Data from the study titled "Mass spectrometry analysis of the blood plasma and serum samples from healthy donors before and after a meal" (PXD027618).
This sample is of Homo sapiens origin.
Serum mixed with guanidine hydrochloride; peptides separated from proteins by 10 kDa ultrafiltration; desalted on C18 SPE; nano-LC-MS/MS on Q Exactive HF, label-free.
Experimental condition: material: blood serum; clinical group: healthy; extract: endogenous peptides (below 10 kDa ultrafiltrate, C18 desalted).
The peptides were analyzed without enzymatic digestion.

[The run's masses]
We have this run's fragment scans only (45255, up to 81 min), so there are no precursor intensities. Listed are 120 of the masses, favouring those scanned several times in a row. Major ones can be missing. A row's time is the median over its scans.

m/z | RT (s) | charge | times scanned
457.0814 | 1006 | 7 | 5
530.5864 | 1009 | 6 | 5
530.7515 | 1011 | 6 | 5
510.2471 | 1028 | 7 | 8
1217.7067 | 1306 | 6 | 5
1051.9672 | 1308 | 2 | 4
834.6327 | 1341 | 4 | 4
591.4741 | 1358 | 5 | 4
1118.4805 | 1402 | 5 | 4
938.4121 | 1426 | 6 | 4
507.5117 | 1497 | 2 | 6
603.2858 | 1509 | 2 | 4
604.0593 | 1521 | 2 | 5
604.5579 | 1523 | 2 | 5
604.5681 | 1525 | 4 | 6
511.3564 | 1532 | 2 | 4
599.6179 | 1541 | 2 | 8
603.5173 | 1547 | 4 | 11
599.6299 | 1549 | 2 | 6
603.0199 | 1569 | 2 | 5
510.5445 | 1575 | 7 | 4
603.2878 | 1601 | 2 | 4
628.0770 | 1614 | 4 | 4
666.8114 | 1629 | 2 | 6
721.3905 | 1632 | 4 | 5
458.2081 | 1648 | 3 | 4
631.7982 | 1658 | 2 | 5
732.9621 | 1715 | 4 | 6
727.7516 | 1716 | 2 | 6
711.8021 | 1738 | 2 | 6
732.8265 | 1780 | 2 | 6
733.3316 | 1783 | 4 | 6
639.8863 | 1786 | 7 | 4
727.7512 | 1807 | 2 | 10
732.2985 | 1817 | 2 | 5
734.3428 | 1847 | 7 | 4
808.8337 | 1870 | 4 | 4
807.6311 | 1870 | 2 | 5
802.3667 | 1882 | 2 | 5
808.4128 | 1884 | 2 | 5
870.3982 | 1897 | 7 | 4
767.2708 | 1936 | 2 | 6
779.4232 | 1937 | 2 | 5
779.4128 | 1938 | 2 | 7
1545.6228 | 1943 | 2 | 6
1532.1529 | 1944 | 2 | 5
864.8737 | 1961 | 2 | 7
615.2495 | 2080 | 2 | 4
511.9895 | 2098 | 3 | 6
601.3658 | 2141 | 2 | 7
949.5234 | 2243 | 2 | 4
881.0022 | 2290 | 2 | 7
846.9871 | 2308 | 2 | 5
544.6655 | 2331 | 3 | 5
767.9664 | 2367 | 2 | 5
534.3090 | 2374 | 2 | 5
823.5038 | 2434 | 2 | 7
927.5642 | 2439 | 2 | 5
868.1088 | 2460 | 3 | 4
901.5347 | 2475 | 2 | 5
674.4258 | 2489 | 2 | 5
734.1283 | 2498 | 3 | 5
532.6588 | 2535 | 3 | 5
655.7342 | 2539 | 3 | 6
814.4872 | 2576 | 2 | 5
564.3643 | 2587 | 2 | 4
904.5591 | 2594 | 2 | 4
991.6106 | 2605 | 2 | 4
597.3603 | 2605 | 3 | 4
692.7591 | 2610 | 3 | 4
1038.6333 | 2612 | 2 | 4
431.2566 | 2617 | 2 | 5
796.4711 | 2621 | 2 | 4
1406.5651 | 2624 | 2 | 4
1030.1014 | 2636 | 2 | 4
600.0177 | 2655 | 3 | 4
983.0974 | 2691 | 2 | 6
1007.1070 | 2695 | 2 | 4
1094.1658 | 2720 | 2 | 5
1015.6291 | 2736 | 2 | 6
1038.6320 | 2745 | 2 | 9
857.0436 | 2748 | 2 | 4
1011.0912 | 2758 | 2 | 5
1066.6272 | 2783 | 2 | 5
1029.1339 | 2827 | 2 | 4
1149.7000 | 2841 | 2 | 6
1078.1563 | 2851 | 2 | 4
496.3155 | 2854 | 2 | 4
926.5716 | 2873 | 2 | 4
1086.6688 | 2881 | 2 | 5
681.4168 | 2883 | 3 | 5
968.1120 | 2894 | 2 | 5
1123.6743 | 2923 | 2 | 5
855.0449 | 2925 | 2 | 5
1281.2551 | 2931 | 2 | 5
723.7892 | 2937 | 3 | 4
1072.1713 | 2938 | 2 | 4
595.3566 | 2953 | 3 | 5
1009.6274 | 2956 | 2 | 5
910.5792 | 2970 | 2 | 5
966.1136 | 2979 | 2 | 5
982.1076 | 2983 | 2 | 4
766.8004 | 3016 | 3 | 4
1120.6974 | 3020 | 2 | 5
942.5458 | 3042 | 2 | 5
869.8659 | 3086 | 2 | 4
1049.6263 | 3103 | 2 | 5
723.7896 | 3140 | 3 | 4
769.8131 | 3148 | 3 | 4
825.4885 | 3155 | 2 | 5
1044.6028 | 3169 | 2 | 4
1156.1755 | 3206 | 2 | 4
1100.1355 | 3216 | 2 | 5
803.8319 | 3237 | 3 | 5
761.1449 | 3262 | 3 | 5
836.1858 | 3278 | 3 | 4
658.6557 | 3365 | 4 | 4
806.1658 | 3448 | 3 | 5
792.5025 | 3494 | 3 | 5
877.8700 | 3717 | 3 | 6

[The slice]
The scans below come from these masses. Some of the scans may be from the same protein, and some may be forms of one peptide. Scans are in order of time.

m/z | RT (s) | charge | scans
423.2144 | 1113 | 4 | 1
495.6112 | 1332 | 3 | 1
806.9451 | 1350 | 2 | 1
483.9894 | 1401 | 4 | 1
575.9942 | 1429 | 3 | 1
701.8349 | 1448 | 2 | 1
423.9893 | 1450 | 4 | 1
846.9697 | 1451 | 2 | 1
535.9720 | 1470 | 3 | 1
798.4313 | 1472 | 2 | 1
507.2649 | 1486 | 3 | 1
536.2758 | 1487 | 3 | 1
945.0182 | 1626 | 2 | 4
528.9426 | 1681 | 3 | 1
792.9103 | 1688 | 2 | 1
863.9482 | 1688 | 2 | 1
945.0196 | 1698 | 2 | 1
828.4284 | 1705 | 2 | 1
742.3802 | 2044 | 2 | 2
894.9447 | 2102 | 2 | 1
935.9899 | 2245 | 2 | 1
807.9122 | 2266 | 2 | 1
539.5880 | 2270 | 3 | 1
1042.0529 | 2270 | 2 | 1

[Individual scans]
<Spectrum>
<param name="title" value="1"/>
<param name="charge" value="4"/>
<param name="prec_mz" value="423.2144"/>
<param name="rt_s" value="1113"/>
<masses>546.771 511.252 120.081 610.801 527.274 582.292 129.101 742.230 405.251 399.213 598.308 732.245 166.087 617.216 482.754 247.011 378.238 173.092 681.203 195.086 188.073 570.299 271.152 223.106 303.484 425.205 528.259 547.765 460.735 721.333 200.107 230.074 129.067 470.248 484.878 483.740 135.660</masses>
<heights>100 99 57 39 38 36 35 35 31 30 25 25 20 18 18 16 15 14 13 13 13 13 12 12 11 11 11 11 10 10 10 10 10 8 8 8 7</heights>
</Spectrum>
Top hit: NRQAGAAGSRMNFRPG
How sure: very strong, 99%
Ions assigned: 173.092 [y2]; 721.333 [y6]; 482.754 [y8(2+)]; 511.252 [y9(2+)]; 546.771 [y10(2+)]; 582.292 [y11(2+)]; 610.801 [y12(2+)]; 271.152 [b2]; 399.213 [b3]; 200.107 [b3(2+)]; 470.248 [b4]; 527.274 [b5]; 598.308 [b6]; 129.067 [internal-AG]; 120.081 [imm. F]

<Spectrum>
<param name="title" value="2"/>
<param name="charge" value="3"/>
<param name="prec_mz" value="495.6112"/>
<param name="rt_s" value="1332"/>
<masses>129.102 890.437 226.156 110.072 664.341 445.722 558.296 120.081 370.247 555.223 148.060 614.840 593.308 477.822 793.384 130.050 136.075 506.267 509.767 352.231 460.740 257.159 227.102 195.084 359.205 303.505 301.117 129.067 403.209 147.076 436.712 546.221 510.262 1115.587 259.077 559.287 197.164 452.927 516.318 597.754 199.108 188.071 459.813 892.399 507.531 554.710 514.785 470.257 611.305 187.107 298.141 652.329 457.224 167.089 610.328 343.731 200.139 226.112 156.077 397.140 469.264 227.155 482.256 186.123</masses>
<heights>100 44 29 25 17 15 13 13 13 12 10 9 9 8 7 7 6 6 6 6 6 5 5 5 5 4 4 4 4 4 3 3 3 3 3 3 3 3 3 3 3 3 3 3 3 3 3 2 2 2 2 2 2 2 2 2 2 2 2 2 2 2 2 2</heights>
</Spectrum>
Top hit: GAKIPKPEASFSPR
How sure: very strong, 99%
Ions assigned: 359.205 [y3]; 506.267 [y4]; 593.308 [y5]; 664.341 [y6]; 793.384 [y7]; 890.437 [y8]; 445.722 [y8(2+)]; 509.767 [y9(2+)]; 1115.587 [y10]; 558.296 [y10(2+)]; 614.840 [y11(2+)]; 452.927 [y12(3+)]; 129.067 [b2]; 257.159 [b3]; 370.247 [b4]; 436.712 [y8-18(2+)]; 120.081 [b3-18(2+)]; 352.231 [b4-18]; 298.141 [internal-PEA]; 610.328 [internal-PKPEAS]; 510.262 [y9(2+) 13C]

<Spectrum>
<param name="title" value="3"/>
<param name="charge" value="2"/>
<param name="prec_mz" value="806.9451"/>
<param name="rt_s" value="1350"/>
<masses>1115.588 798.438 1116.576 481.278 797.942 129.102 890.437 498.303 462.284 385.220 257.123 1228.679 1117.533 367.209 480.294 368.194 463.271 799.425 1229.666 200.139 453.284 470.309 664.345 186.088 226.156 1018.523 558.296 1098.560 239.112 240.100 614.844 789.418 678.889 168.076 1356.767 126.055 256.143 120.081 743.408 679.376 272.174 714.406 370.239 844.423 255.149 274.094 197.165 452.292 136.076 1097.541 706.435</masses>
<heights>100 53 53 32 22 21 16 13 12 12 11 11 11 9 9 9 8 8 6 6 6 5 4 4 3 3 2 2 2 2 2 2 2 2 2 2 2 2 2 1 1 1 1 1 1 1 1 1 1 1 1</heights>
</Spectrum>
Relative to scan 2, this peptide measures about 128.06 Da heavier. Recurring here: that scan's y6, y8, y10, y10(2+) and y11(2+). Shifted by that mass: that scan's b2 to 257.123 (b3 here), b3 to 385.220 (b4 here), b4 to 498.303 (b5 here).
Top hit: QGAKIPKPEASFSPR
How sure: very strong, 99%
Ions assigned: 272.174 [y2]; 664.345 [y6]; 890.437 [y8]; 1018.523 [y9]; 1115.588 [y10]; 558.296 [y10(2+)]; 1228.679 [y11]; 614.844 [y11(2+)]; 1356.767 [y12]; 678.889 [y12(2+)]; 714.406 [y13(2+)]; 186.088 [b2]; 257.123 [b3]; 385.220 [b4]; 498.303 [b5]; 255.149 [y2-17]; 1098.560 [y10-17]; 168.076 [b2-18]; 239.112 [b3-18]; 240.100 [b3-17]; 367.209 [b4-18]; 368.194 [b4-17]; 480.294 [b5-18]; 481.278 [b5-17]; 706.435 [b7-17]; 470.309 [a5]; 797.942 [p-18(2+)]; 798.438 [p-17(2+)]; 200.139 [internal-AK]; 226.156 [internal-PK]; 120.081 [imm. F]; 1116.576 [y10 13C]; 1229.666 [y11 13C]

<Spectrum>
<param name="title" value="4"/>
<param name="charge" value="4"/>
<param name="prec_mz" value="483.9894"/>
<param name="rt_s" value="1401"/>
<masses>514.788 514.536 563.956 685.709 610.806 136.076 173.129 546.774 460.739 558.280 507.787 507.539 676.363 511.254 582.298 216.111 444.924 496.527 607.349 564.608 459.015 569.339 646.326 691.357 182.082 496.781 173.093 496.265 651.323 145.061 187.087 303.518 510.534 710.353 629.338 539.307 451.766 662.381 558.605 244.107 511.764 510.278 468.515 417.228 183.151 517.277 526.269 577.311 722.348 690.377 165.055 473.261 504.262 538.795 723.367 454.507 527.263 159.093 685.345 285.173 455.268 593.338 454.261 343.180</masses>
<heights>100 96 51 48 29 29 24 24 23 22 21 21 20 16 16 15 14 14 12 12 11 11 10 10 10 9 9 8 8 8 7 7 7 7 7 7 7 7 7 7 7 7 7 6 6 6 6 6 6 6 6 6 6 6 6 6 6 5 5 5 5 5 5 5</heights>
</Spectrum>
Compared with scan 1, the neutral mass is about 243.10 Da heavier. Recurring here: that scan's y2, y9(2+), y10(2+), y11(2+) and y12(2+).
Top hit: GWNRQAGAAGSRMNFRPG
How sure: strong, 90%
Ions assigned: 173.093 [y2]; 511.254 [y9(2+)]; 546.774 [y10(2+)]; 582.298 [y11(2+)]; 610.806 [y12(2+)]; 646.326 [y13(2+)]; 710.353 [y14(2+)]; 563.956 [y16(3+)]; 244.107 [b2]; 216.111 [a2]; 159.093 [imm. W]; 511.764 [y9(2+) 13C]

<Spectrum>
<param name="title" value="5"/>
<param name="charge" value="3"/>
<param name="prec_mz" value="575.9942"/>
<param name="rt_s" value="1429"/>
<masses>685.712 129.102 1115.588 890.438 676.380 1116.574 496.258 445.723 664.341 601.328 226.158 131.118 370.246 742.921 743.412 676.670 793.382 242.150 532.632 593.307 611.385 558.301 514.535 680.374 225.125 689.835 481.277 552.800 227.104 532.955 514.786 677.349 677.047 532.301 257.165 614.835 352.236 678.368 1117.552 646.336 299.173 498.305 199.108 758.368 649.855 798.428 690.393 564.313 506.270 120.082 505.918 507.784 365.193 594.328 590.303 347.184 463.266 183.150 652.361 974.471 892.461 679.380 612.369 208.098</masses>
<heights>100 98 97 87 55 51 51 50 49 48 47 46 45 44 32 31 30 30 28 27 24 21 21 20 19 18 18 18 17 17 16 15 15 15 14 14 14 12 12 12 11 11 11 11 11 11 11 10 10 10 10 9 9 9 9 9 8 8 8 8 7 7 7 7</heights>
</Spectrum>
Relative to scan 3, the neutral mass is about 113.09 Da heavier. Recurring here: that scan's y6, y8, y10, y10(2+) and y11(2+). Shifted by that mass: that scan's b2 to 299.173 (b3 here), b4 to 498.305 (b5 here), b5 to 611.385 (b6 here).
Top hit: LQGAKIPKPEASFSPR
How sure: very strong, 99%
Ions assigned: 506.270 [y4]; 593.307 [y5]; 664.341 [y6]; 793.382 [y7]; 890.438 [y8]; 445.723 [y8(2+)]; 1115.588 [y10]; 558.301 [y10(2+)]; 614.835 [y11(2+)]; 742.921 [y14(2+)]; 242.150 [b2]; 299.173 [b3]; 498.305 [b5]; 611.385 [b6]; 646.336 [y6-18]; 798.428 [y15-17(2+)]; 225.125 [b2-17]; 481.277 [b5-17]; 257.165 [internal-GAK]; 370.246 [internal-GAKI]; 120.082 [imm. F]; 743.412 [y14(2+) 13C]; 1116.574 [y10 13C]

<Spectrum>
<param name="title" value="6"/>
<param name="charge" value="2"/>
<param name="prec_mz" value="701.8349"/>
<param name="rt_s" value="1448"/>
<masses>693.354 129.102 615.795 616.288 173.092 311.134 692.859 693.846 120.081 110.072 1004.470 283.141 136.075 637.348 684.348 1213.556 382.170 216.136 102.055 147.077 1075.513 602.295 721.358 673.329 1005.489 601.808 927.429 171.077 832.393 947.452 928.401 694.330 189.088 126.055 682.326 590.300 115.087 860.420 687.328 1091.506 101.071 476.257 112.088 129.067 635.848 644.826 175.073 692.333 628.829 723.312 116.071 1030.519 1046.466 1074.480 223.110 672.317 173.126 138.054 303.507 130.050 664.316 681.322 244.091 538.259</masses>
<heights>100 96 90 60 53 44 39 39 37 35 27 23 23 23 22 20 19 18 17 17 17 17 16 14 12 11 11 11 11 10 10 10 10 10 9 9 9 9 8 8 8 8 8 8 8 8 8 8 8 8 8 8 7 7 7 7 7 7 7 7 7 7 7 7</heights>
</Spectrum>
Top hit: (pyro)-QAGAAGSRMNFRPG
How sure: very strong, 99%
Ions assigned: 173.092 [y2]; 476.257 [y4]; 590.300 [y5]; 721.358 [y6]; 311.134 [b4]; 382.170 [b5]; 682.326 [b8]; 927.429 [b10]; 1074.480 [b11]; 615.795 [b12(2+)]; 664.316 [b13(2+)]; 860.420 [y7-17]; 947.452 [y8-17]; 1004.470 [y9-17]; 1075.513 [y10-17]; 538.259 [y10-17(2+)]; 601.808 [y12-18(2+)]; 602.295 [y12-17(2+)]; 1213.556 [b12-17]; 283.141 [a4]; 101.071 [imm. Q]; 112.088 [imm. R-17]; 120.081 [imm. F]; 616.288 [b12(2+) 13C]; 1005.489 [y9-17 13C]

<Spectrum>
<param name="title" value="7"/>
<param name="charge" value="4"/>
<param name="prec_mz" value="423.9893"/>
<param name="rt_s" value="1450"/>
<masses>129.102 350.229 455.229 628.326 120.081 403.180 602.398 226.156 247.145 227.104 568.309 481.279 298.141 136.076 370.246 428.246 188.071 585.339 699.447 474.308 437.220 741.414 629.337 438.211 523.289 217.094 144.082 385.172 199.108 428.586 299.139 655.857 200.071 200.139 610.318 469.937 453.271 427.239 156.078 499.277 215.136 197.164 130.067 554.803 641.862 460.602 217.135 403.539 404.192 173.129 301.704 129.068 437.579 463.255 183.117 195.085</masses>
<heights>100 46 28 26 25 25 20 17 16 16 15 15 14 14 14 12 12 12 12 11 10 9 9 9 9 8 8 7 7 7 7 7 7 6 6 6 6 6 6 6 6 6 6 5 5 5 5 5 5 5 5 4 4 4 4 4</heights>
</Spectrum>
Top hit: KYYLQGAKIPKPEAS
How sure: strong, 90%
Ions assigned: 403.180 [y4]; 628.326 [y6]; 741.414 [y7]; 499.277 [y10(2+)]; 455.229 [b3]; 568.309 [b4]; 385.172 [y4-18]; 610.318 [y6-18]; 554.803 [y11-17(2+)]; 437.220 [b3-18]; 438.211 [b3-17]; 427.239 [a3]; 298.141 [internal-PEA]; 370.246 [internal-GAKI]; 523.289 [internal-PKPEA]; 136.076 [imm. Y]; 629.337 [y6 13C]

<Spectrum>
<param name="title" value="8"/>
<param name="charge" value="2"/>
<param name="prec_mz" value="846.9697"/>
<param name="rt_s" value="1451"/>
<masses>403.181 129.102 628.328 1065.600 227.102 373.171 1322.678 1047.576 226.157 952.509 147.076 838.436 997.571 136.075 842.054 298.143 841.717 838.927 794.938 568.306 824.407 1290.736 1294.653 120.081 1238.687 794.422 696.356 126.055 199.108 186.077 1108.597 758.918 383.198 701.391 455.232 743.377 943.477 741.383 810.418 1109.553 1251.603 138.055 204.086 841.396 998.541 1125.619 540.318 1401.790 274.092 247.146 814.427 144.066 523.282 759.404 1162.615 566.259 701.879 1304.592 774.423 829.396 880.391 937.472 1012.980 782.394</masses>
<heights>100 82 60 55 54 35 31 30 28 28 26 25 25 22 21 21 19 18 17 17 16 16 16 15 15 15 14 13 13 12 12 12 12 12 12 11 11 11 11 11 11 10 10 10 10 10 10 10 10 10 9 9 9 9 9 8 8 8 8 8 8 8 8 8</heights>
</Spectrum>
Same neutral mass as scan 7, in a different charge state and at about the same time. Recurring here: scan 7's b3, b4, y4 and y6.
Top hit: KYYLQGAKIPKPEAS
How sure: very strong, 99%
Ions assigned: 403.181 [y4]; 628.328 [y6]; 741.383 [y7]; 997.571 [y10]; 1125.619 [y11]; 1238.687 [y12]; 1401.790 [y13]; 701.391 [y13(2+)]; 455.232 [b3]; 568.306 [b4]; 696.356 [b5]; 824.407 [b7]; 952.509 [b8]; 1065.600 [b9]; 1162.615 [b10]; 1290.736 [b11]; 758.918 [b13(2+)]; 794.422 [b14(2+)]; 1108.597 [y11-17]; 774.423 [y14-17(2+)]; 1047.576 [b9-18]; 540.318 [a4]; 838.436 [p-17(2+)]; 199.108 [internal-PE-28]; 226.157 [internal-PK]; 227.102 [internal-PE]; 523.282 [internal-PKPEA]; 136.075 [imm. Y]; 838.927 [p-17(2+) 13C]

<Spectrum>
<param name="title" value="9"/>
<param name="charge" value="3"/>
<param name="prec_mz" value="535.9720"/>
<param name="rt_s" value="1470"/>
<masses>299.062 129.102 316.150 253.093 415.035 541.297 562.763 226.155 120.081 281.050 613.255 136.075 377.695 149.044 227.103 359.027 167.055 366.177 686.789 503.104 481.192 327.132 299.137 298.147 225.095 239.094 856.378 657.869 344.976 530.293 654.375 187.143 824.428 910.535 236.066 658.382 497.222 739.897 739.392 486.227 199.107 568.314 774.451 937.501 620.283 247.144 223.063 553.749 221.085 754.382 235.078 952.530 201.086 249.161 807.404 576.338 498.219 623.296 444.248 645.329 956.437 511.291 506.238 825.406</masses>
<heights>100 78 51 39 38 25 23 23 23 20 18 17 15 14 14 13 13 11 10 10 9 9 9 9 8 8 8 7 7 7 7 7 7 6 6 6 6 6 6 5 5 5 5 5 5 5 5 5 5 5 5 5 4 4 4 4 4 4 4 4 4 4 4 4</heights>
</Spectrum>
Relative to scan 8, this peptide measures about 87.03 Da lighter. Recurring here: scan 8's b4 and b8. Shifted by that mass, divided by the ion's charge: that scan's y4 to 316.150 (y3 here), y6 to 541.297 (y5 here), y10 to 910.535 (y9 here), y13(2+) to 657.869 (y12(2+) here).
Top hit: KYYLQGAKIPKPEA
How sure: very strong, 99%
Ions assigned: 316.150 [y3]; 444.248 [y4]; 541.297 [y5]; 654.375 [y6]; 910.535 [y9]; 576.338 [y11(2+)]; 657.869 [y12(2+)]; 739.392 [y13(2+)]; 568.314 [b4]; 824.428 [b7]; 952.530 [b8]; 201.086 [y2-18]; 298.147 [y3-18]; 511.291 [y10-17(2+)]; 807.404 [b7-17]; 530.293 [p-17(3+)]; 136.075 [imm. Y]; 658.382 [y12(2+) 13C]; 739.897 [y13(2+) 13C]

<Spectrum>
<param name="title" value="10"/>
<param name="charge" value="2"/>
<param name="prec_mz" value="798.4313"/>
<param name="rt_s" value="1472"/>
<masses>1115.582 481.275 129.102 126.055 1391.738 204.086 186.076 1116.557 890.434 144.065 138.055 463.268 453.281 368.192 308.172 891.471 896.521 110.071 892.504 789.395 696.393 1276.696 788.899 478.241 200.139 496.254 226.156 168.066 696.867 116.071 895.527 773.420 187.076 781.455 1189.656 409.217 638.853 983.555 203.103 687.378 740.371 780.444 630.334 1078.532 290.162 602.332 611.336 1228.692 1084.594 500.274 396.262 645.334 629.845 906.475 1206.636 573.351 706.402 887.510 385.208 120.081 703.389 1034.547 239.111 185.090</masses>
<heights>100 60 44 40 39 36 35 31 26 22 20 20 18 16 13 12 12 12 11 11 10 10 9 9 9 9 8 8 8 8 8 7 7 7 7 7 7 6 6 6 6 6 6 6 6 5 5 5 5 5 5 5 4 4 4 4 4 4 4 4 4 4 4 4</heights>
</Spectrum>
Against scan 3, this peptide measures about 17.03 Da lighter. Recurring here: that scan's y8 and y10. Shifted by that mass: scan 3's b4 to 368.192, b5 to 481.275.
Top hit: (pyro)-QGAKIPKPEASFSPR
How sure: weak, 60%
Ions assigned: 890.434 [y8]; 1115.582 [y10]; 368.192 [b4]; 481.275 [b5]; 463.268 [b5-18]; 453.281 [a5]; 120.081 [imm. F]

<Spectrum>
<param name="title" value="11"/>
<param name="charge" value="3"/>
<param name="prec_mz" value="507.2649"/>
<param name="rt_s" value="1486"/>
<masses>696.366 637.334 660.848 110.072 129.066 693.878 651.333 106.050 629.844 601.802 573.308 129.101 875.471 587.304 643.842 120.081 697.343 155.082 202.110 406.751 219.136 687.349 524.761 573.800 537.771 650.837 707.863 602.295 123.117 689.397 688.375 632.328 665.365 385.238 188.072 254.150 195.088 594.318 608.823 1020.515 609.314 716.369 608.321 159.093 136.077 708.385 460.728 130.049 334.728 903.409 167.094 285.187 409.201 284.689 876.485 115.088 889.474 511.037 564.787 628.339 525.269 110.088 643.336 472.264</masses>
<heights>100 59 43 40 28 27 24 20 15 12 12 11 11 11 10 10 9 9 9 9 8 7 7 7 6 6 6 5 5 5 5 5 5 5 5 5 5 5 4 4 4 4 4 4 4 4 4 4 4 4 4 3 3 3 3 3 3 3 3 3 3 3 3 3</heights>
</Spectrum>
Top hit: GAAGSRMNFRPGVLS
How sure: very strong, 99%
Ions assigned: 106.050 [y1]; 219.136 [y2]; 472.264 [y5]; 889.474 [y8]; 1020.515 [y9]; 632.328 [y11(2+)]; 660.848 [y12(2+)]; 696.366 [y13(2+)]; 129.066 [b2]; 524.761 [b10(2+)]; 601.802 [b12(2+)]; 651.333 [b13(2+)]; 707.863 [b14(2+)]; 687.349 [y13-18(2+)]; 564.787 [b11-17(2+)]; 155.082 [internal-PG]; 254.150 [internal-PGV]; 120.081 [imm. F]; 525.269 [b10(2+) 13C]; 602.295 [b12(2+) 13C]

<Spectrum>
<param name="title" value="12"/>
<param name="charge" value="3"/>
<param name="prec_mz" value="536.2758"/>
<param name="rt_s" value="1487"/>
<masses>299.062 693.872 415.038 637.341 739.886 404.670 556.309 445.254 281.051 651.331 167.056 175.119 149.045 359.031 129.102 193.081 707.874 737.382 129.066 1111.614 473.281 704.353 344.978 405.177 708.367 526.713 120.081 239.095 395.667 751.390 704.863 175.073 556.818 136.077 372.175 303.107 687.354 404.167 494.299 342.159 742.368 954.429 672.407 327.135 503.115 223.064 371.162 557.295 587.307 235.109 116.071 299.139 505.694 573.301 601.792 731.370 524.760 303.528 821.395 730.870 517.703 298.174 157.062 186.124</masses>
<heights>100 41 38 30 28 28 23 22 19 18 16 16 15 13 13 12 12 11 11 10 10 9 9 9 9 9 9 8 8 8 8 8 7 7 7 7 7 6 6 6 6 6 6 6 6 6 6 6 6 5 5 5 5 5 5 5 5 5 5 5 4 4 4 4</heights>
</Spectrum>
Relative to scan 11, this peptide measures about 87.03 Da heavier. The peaks in common include scan 11's b2, b10(2+), b12(2+), b13(2+) and b14(2+). Moved by the same mass, divided by the ion's charge: that scan's y1 to 193.081 (y2 here), y12(2+) to 704.353 (y13(2+) here), y13(2+) to 739.886 (y14(2+) here).
Top hit: GAAGSRMNFRPGVLSS
How sure: very strong, 99%
Ions assigned: 193.081 [y2]; 704.353 [y13(2+)]; 739.886 [y14(2+)]; 129.066 [b2]; 524.760 [b10(2+)]; 573.301 [b11(2+)]; 601.792 [b12(2+)]; 651.331 [b13(2+)]; 707.874 [b14(2+)]; 751.390 [b15(2+)]; 175.073 [y2-18]; 730.870 [y14-18(2+)]; 731.370 [y14-17(2+)]; 742.368 [b15-18(2+)]; 120.081 [imm. F]; 704.863 [y13(2+) 13C]; 708.367 [b14(2+) 13C]

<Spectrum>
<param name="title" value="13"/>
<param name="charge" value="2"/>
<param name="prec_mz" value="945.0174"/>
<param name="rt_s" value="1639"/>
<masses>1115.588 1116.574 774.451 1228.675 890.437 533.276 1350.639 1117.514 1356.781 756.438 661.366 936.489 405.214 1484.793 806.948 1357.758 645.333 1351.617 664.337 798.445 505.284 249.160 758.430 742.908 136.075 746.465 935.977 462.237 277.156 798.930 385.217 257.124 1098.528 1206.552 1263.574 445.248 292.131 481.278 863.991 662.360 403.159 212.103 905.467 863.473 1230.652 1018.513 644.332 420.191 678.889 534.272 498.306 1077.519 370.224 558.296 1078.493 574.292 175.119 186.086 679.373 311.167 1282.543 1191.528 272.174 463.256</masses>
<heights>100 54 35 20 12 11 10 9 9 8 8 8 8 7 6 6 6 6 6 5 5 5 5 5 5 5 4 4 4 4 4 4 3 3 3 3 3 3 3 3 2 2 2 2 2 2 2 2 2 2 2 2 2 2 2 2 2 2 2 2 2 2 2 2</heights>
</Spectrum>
Against scan 5, the neutral mass is about 163.06 Da heavier. Recurring here: that scan's y6, y8, y10, y10(2+) and y14(2+). Shifted by that mass: scan 5's b2 to 405.214 (b3 here), b3 to 462.237 (b4 here), b5 to 661.366 (b6 here), b6 to 774.451 (b7 here).
Top hit: YLQGAKIPKPEASFSPR
How sure: very strong, 99%
Ions assigned: 175.119 [y1]; 272.174 [y2]; 664.337 [y6]; 890.437 [y8]; 1018.513 [y9]; 1115.588 [y10]; 558.296 [y10(2+)]; 1228.675 [y11]; 1356.781 [y12]; 678.889 [y12(2+)]; 1484.793 [y14]; 742.908 [y14(2+)]; 806.948 [y15(2+)]; 863.473 [y16(2+)]; 277.156 [b2]; 405.214 [b3]; 462.237 [b4]; 533.276 [b5]; 661.366 [b6]; 774.451 [b7]; 798.445 [y15-17(2+)]; 644.332 [b6-17]; 756.438 [b7-18]; 249.160 [a2]; 505.284 [a5]; 746.465 [a7]; 936.489 [p-17(2+)]; 186.086 [internal-QG]; 257.124 [internal-QGA]; 385.217 [internal-QGAK]; 136.075 [imm. Y]; 534.272 [b5 13C]; 662.360 [b6 13C]; 1116.574 [y10 13C]

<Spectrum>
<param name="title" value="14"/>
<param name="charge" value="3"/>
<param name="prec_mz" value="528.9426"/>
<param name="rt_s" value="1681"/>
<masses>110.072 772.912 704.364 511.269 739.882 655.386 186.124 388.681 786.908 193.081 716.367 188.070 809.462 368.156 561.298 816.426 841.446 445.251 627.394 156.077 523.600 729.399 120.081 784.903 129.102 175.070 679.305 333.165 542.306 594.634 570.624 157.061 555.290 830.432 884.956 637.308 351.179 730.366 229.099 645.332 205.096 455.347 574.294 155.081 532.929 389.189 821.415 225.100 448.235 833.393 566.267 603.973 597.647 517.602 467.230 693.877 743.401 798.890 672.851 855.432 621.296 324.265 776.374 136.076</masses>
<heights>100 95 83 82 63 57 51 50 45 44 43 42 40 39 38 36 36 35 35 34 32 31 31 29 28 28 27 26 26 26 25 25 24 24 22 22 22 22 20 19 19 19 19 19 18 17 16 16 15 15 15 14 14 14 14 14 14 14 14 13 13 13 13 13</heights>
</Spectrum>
Top hit: SRQLGLPGPPDVPDH
How sure: very strong, 99%
Ions assigned: 156.077 [y1]; 368.156 [y3]; 467.230 [y4]; 679.305 [y6]; 776.374 [y7]; 388.681 [y7(2+)]; 833.393 [y8]; 542.306 [b5]; 655.386 [b6]; 809.462 [b8]; 445.251 [b9-17(2+)]; 627.394 [a6]; 621.296 [internal-PPDVPD]; 110.072 [imm. H]; 389.189 [y7(2+) 13C]

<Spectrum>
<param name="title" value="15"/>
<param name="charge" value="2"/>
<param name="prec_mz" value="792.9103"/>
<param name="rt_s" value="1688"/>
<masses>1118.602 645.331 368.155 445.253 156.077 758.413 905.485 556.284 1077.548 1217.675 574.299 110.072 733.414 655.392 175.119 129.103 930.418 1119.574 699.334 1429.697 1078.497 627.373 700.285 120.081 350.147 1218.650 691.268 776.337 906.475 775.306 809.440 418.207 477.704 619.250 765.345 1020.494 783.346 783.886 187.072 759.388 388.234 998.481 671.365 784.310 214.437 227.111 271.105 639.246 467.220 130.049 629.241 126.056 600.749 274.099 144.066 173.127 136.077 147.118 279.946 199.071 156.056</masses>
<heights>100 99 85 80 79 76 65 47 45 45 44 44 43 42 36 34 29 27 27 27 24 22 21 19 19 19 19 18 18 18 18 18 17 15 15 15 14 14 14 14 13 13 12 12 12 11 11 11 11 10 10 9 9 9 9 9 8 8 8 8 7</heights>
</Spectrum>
The same neutral mass as scan 14, at another charge and at about the same time. Recurring here: scan 14's b6, y1, y3 and y4.
Top hit: SRQLGLPGPPDVPDH
How sure: very strong, 99%
Ions assigned: 156.077 [y1]; 271.105 [y2]; 368.155 [y3]; 467.220 [y4]; 776.337 [y7]; 930.418 [y9]; 671.365 [y13(2+)]; 655.392 [b6]; 809.440 [b8]; 1118.602 [b11]; 1217.675 [b12]; 1429.697 [b14]; 350.147 [y3-18]; 227.111 [b2-17]; 445.253 [b9-17(2+)]; 783.886 [p-18(2+)]; 110.072 [imm. H]

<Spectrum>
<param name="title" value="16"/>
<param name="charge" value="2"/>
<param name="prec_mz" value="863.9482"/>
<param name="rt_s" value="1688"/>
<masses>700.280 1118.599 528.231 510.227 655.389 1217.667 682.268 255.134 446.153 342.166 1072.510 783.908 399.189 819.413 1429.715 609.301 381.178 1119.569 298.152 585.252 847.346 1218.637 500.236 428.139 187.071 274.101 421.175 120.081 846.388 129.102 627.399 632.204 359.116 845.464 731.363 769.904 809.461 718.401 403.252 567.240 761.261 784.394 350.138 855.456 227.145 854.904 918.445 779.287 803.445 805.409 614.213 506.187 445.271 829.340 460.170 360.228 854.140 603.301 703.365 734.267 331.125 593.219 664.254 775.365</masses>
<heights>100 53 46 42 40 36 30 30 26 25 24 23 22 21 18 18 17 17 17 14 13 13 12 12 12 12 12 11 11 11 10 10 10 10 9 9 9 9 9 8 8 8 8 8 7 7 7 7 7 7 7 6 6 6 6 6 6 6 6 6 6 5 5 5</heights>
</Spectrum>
Relative to scan 15, the neutral mass is about 142.08 Da heavier. Recurring here: scan 15's b6, b11 and b12. Shifted by that mass: scan 15's y1 to 298.152 (y3 here), y3 to 510.227 (y5 here), y4 to 609.301 (y6 here), y9 to 1072.510 (y11 here).
Top hit: SRQLGLPGPPDVPDHAA
How sure: strong, 90%
Ions assigned: 298.152 [y3]; 510.227 [y5]; 609.301 [y6]; 918.445 [y9]; 1072.510 [y11]; 655.389 [b6]; 809.461 [b8]; 1118.599 [b11]; 1217.667 [b12]; 783.908 [b15(2+)]; 627.399 [a6]

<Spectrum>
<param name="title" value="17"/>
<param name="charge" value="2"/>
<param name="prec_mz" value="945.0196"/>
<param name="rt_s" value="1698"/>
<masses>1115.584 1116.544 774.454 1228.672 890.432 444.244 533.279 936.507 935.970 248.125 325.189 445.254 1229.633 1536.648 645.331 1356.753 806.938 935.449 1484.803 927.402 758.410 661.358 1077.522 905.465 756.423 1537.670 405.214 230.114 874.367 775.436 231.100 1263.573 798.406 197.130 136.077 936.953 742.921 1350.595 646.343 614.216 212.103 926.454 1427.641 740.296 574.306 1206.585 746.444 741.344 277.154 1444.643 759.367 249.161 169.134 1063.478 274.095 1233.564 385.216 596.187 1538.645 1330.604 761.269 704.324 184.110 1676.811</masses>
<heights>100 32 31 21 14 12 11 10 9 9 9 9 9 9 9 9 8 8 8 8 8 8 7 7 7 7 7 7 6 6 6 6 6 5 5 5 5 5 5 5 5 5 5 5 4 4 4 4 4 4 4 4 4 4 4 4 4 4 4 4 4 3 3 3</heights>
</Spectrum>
The same precursor as scan 13. The peaks in common include scan 13's b7, y8, y10, y11, y12, y14, y14(2+) and y15(2+).
Top hit: YLQGAKIPKPEASFSPR
How sure: strong, 90%
Ions assigned: 890.432 [y8]; 1115.584 [y10]; 1228.672 [y11]; 1356.753 [y12]; 1484.803 [y14]; 742.921 [y14(2+)]; 806.938 [y15(2+)]; 277.154 [b2]; 405.214 [b3]; 533.279 [b5]; 661.358 [b6]; 774.454 [b7]; 646.343 [y6-18]; 798.406 [y15-17(2+)]; 756.423 [b7-18]; 249.161 [a2]; 746.444 [a7]; 936.507 [p-17(2+)]; 385.216 [internal-QGAK]; 136.077 [imm. Y]

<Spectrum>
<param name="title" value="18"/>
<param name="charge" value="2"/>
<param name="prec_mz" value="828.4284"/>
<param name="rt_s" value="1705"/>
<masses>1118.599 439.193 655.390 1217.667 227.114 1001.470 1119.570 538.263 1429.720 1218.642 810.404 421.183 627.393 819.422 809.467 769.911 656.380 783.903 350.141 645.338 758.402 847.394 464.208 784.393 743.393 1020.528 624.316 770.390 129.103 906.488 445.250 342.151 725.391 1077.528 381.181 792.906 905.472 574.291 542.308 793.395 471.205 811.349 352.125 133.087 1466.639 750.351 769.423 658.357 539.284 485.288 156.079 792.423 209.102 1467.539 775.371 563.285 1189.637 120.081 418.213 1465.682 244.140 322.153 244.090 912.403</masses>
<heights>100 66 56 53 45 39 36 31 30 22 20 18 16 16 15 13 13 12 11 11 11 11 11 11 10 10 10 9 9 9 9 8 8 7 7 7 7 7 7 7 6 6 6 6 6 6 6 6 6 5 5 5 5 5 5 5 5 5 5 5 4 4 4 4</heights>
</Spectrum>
Against scan 15, this peptide measures about 71.04 Da heavier. Shared peaks include scan 15's b6, b11, b12 and b14. Shifted by that mass: that scan's y1 to 227.114 (y2 here), y3 to 439.193 (y4 here), y4 to 538.263 (y5 here), y9 to 1001.470 (y10 here).
Top hit: SRQLGLPGPPDVPDHA
How sure: very strong, 99%
Ions assigned: 227.114 [y2]; 439.193 [y4]; 538.263 [y5]; 750.351 [y7]; 847.394 [y8]; 1001.470 [y10]; 244.140 [b2]; 485.288 [b4]; 542.308 [b5]; 655.390 [b6]; 809.467 [b8]; 1118.599 [b11]; 1217.667 [b12]; 1429.720 [b14]; 783.903 [b15(2+)]; 209.102 [y2-18]; 421.183 [y4-18]; 792.423 [b8-17]; 445.250 [b9-17(2+)]; 627.393 [a6]; 819.422 [p-18(2+)]; 350.141 [internal-PDH]; 464.208 [internal-PGPPD]; 563.285 [internal-PGPPDV]; 784.393 [b15(2+) 13C]

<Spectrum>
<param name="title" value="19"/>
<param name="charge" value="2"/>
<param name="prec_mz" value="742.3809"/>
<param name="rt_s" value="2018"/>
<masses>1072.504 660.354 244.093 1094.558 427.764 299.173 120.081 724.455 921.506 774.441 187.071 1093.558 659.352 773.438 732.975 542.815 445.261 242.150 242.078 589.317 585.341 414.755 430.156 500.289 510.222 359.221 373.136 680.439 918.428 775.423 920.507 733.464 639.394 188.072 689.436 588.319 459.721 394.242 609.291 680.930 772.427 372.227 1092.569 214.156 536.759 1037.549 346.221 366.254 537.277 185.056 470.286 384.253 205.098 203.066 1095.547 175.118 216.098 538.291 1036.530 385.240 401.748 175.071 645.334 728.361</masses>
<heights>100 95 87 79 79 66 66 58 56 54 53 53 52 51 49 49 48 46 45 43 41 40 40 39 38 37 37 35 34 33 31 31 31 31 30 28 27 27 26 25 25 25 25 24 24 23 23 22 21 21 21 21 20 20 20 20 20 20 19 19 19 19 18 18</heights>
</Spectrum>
Compared with scan 16, this peptide measures about 243.13 Da lighter. Recurring here: that scan's y5, y6, y9 and y11.
Top hit: QLGLPGPPDVPDHAA
How sure: strong, 90%
Ions assigned: 510.222 [y5]; 609.291 [y6]; 918.428 [y9]; 459.721 [y9(2+)]; 1072.504 [y11]; 536.759 [y11(2+)]; 242.150 [b2]; 299.173 [b3]; 394.242 [b4-18]; 214.156 [a2]

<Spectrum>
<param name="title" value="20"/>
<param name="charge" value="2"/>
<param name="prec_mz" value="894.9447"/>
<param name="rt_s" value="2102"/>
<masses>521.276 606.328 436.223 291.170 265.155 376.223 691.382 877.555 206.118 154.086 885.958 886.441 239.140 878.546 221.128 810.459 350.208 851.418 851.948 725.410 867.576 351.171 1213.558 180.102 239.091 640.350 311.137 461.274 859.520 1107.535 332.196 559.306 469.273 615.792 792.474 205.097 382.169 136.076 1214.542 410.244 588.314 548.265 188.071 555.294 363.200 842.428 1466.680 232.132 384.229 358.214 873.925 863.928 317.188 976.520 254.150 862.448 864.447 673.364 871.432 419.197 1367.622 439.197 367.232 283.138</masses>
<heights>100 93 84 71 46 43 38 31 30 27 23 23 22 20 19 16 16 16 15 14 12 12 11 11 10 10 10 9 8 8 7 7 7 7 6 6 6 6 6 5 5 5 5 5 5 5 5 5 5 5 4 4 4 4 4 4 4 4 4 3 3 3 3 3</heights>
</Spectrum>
Compared with scan 6, this peptide measures about 386.22 Da heavier. Recurring here: that scan's b4, b5 and b12(2+). Shifted by that mass: that scan's y2 to 559.306 (y6 here), y5 to 976.520 (y9 here).
Top hit: (pyro)-QAGAAGSRMNFRPGVLSS
How sure: strong, 90%
Ions assigned: 559.306 [y6]; 862.448 [y8]; 976.520 [y9]; 1107.535 [y10]; 311.137 [b4]; 382.169 [b5]; 439.197 [b6]; 615.792 [b12(2+)]; 842.428 [b17(2+)]; 1213.558 [b12-17]; 1367.622 [b14-17]; 1466.680 [b15-17]; 283.138 [a4]; 885.958 [p-18(2+)]; 886.441 [p-17(2+)]; 1214.542 [b12-17 13C]

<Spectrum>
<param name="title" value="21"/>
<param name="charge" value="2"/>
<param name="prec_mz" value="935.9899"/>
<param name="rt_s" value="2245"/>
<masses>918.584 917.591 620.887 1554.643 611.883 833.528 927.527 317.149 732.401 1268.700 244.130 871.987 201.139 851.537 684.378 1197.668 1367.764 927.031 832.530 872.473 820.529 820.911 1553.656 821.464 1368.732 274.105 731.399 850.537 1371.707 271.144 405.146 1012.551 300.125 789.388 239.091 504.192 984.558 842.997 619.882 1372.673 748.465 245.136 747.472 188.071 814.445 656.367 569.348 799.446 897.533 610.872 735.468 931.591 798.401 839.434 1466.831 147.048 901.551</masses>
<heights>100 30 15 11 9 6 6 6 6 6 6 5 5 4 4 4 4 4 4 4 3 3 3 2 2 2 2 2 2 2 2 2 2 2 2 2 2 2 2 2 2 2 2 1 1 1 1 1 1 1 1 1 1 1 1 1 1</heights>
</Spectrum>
Top hit: GSEMVVAGKLQDRGPDVL
How sure: strong, 90%
Ions assigned: 656.367 [y6]; 1012.551 [y9]; 1197.668 [y11]; 1268.700 [y12]; 1367.764 [y13]; 684.378 [y13(2+)]; 1466.831 [y14]; 799.446 [y15(2+)]; 274.105 [b3]; 405.146 [b4]; 1371.707 [b13]; 820.911 [b16(2+)]

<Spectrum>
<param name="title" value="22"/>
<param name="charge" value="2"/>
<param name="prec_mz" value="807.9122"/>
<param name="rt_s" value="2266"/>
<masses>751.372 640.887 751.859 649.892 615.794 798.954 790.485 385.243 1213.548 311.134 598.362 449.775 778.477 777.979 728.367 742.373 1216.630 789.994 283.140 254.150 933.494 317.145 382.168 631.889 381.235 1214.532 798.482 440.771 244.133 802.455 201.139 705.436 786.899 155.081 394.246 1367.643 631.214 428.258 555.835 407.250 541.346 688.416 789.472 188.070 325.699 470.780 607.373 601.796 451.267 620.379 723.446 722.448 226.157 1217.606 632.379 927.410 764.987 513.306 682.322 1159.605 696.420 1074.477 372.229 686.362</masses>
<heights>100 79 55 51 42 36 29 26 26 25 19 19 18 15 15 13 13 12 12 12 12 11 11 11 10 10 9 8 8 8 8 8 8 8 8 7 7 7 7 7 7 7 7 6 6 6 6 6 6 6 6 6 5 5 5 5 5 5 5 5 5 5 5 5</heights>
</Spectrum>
Against scan 20, this peptide measures about 174.07 Da lighter. Shared peaks include scan 20's b4, b5 and b12(2+). Shifted by that mass: scan 20's y6 to 385.243 (y4 here), y9 to 802.455 (y7 here).
Top hit: (pyro)-QAGAAGSRMNFRPGVL
How sure: very strong, 99%
Ions assigned: 385.243 [y4]; 541.346 [y5]; 688.416 [y6]; 802.455 [y7]; 933.494 [y8]; 311.134 [b4]; 382.168 [b5]; 682.322 [b8]; 927.410 [b10]; 1074.477 [b11]; 615.794 [b12(2+)]; 742.373 [b15(2+)]; 1159.605 [y10-17]; 1216.630 [y11-17]; 1213.548 [b12-17]; 1367.643 [b14-17]; 155.081 [a2]; 283.140 [a4]; 254.150 [internal-PGV]; 1214.532 [b12-17 13C]

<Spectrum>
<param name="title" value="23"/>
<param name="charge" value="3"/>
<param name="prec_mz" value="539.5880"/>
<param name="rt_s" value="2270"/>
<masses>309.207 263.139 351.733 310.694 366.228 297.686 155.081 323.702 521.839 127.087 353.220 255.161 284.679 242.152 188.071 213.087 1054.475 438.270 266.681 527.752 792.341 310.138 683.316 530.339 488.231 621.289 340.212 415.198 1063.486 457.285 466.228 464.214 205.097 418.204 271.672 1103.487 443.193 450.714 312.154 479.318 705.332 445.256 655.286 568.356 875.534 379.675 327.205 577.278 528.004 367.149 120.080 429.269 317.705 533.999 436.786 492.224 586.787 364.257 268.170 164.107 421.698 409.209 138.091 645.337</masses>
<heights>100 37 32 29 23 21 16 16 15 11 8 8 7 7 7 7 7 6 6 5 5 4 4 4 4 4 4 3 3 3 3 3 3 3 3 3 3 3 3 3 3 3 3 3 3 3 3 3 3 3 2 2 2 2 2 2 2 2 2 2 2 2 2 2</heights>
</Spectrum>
Top hit: PGPPDVPDHAAYHPF
How sure: very strong, 99%
Ions assigned: 263.139 [y2]; 705.332 [y6]; 421.698 [y7(2+)]; 577.278 [y10(2+)]; 683.316 [y12(2+)]; 488.231 [y13(3+)]; 155.081 [b2]; 464.214 [b5]; 492.224 [b10(2+)]; 1054.475 [b11]; 527.752 [b11(2+)]; 127.087 [a2]; 120.080 [imm. F]

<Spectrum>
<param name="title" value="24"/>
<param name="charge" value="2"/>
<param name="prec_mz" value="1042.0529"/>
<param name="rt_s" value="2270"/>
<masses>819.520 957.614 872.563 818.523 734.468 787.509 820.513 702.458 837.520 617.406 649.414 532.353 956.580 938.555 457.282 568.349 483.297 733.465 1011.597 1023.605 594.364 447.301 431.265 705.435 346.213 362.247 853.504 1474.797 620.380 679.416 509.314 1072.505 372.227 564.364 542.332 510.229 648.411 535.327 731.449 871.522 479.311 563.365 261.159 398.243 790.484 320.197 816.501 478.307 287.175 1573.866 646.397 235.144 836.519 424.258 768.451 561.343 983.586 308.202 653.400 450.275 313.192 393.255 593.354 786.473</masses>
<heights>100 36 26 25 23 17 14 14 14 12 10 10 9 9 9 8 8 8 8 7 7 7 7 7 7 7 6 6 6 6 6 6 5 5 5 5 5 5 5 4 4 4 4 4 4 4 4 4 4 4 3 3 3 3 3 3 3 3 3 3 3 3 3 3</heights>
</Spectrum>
Compared with scan 16, the neutral mass is about 356.21 Da heavier. The peaks in common include that scan's y5 and y11. Shifted by that mass: scan 16's b6 to 1011.597 (b10 here), b11 to 1474.797 (b15 here), b12 to 1573.866 (b16 here).
Top hit: GVLSSRQLGLPGPPDVPDHAA
How sure: weak, 60%
Ions assigned: 510.229 [y5]; 1072.505 [y11]; 1011.597 [b10]; 1474.797 [b15]; 1573.866 [b16]; 983.586 [a10]

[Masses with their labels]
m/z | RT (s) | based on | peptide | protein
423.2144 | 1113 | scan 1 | NRQAGAAGSRMNFRPG | ITIH4
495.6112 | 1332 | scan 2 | GAKIPKPEASFSPR | ITIH4
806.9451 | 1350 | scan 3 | QGAKIPKPEASFSPR | ITIH4
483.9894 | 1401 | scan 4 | GWNRQAGAAGSRMNFRPG | ITIH4
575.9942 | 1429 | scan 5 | LQGAKIPKPEASFSPR | ITIH4
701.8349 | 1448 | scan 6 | (pyro)-QAGAAGSRMNFRPG | ITIH4
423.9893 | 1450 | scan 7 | KYYLQGAKIPKPEAS | ITIH4
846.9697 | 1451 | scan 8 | KYYLQGAKIPKPEAS | ITIH4
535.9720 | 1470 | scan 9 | KYYLQGAKIPKPEA | ITIH4
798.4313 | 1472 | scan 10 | (pyro)-QGAKIPKPEASFSPR (uncertain) | ITIH4, if the peptide is right
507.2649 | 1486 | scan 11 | GAAGSRMNFRPGVLS | ITIH4
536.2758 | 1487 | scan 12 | GAAGSRMNFRPGVLSS | ITIH4
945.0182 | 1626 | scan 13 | YLQGAKIPKPEASFSPR | ITIH4
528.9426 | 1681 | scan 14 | SRQLGLPGPPDVPDH | ITIH4
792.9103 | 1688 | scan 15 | SRQLGLPGPPDVPDH | ITIH4
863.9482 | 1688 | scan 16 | SRQLGLPGPPDVPDHAA | ITIH4
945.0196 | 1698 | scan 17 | YLQGAKIPKPEASFSPR | ITIH4
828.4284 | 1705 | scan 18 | SRQLGLPGPPDVPDHA | ITIH4
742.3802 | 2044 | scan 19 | QLGLPGPPDVPDHAA | ITIH4
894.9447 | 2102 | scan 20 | (pyro)-QAGAAGSRMNFRPGVLSS | ITIH4
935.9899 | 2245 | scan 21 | GSEMVVAGKLQDRGPDVL | ITIH4
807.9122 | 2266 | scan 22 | (pyro)-QAGAAGSRMNFRPGVL | ITIH4
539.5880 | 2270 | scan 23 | PGPPDVPDHAAYHPF | ITIH4
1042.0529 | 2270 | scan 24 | GVLSSRQLGLPGPPDVPDHAA (uncertain) | ITIH4, if the peptide is right

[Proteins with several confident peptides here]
- Scans 1, 2, 3, 4, 5, 6, 7, 8, 9, 11, 12, 13, 14, 15, 16, 17, 18, 19, 20, 21, 22 and 23: 19 peptides of Inter-alpha-trypsin inhibitor heavy chain H4 (ITIH4, Q14624). These scans cover residues 488-505, 626-644 and 646-687 of its 930 residues. Scans 10 and 24 may belong here too.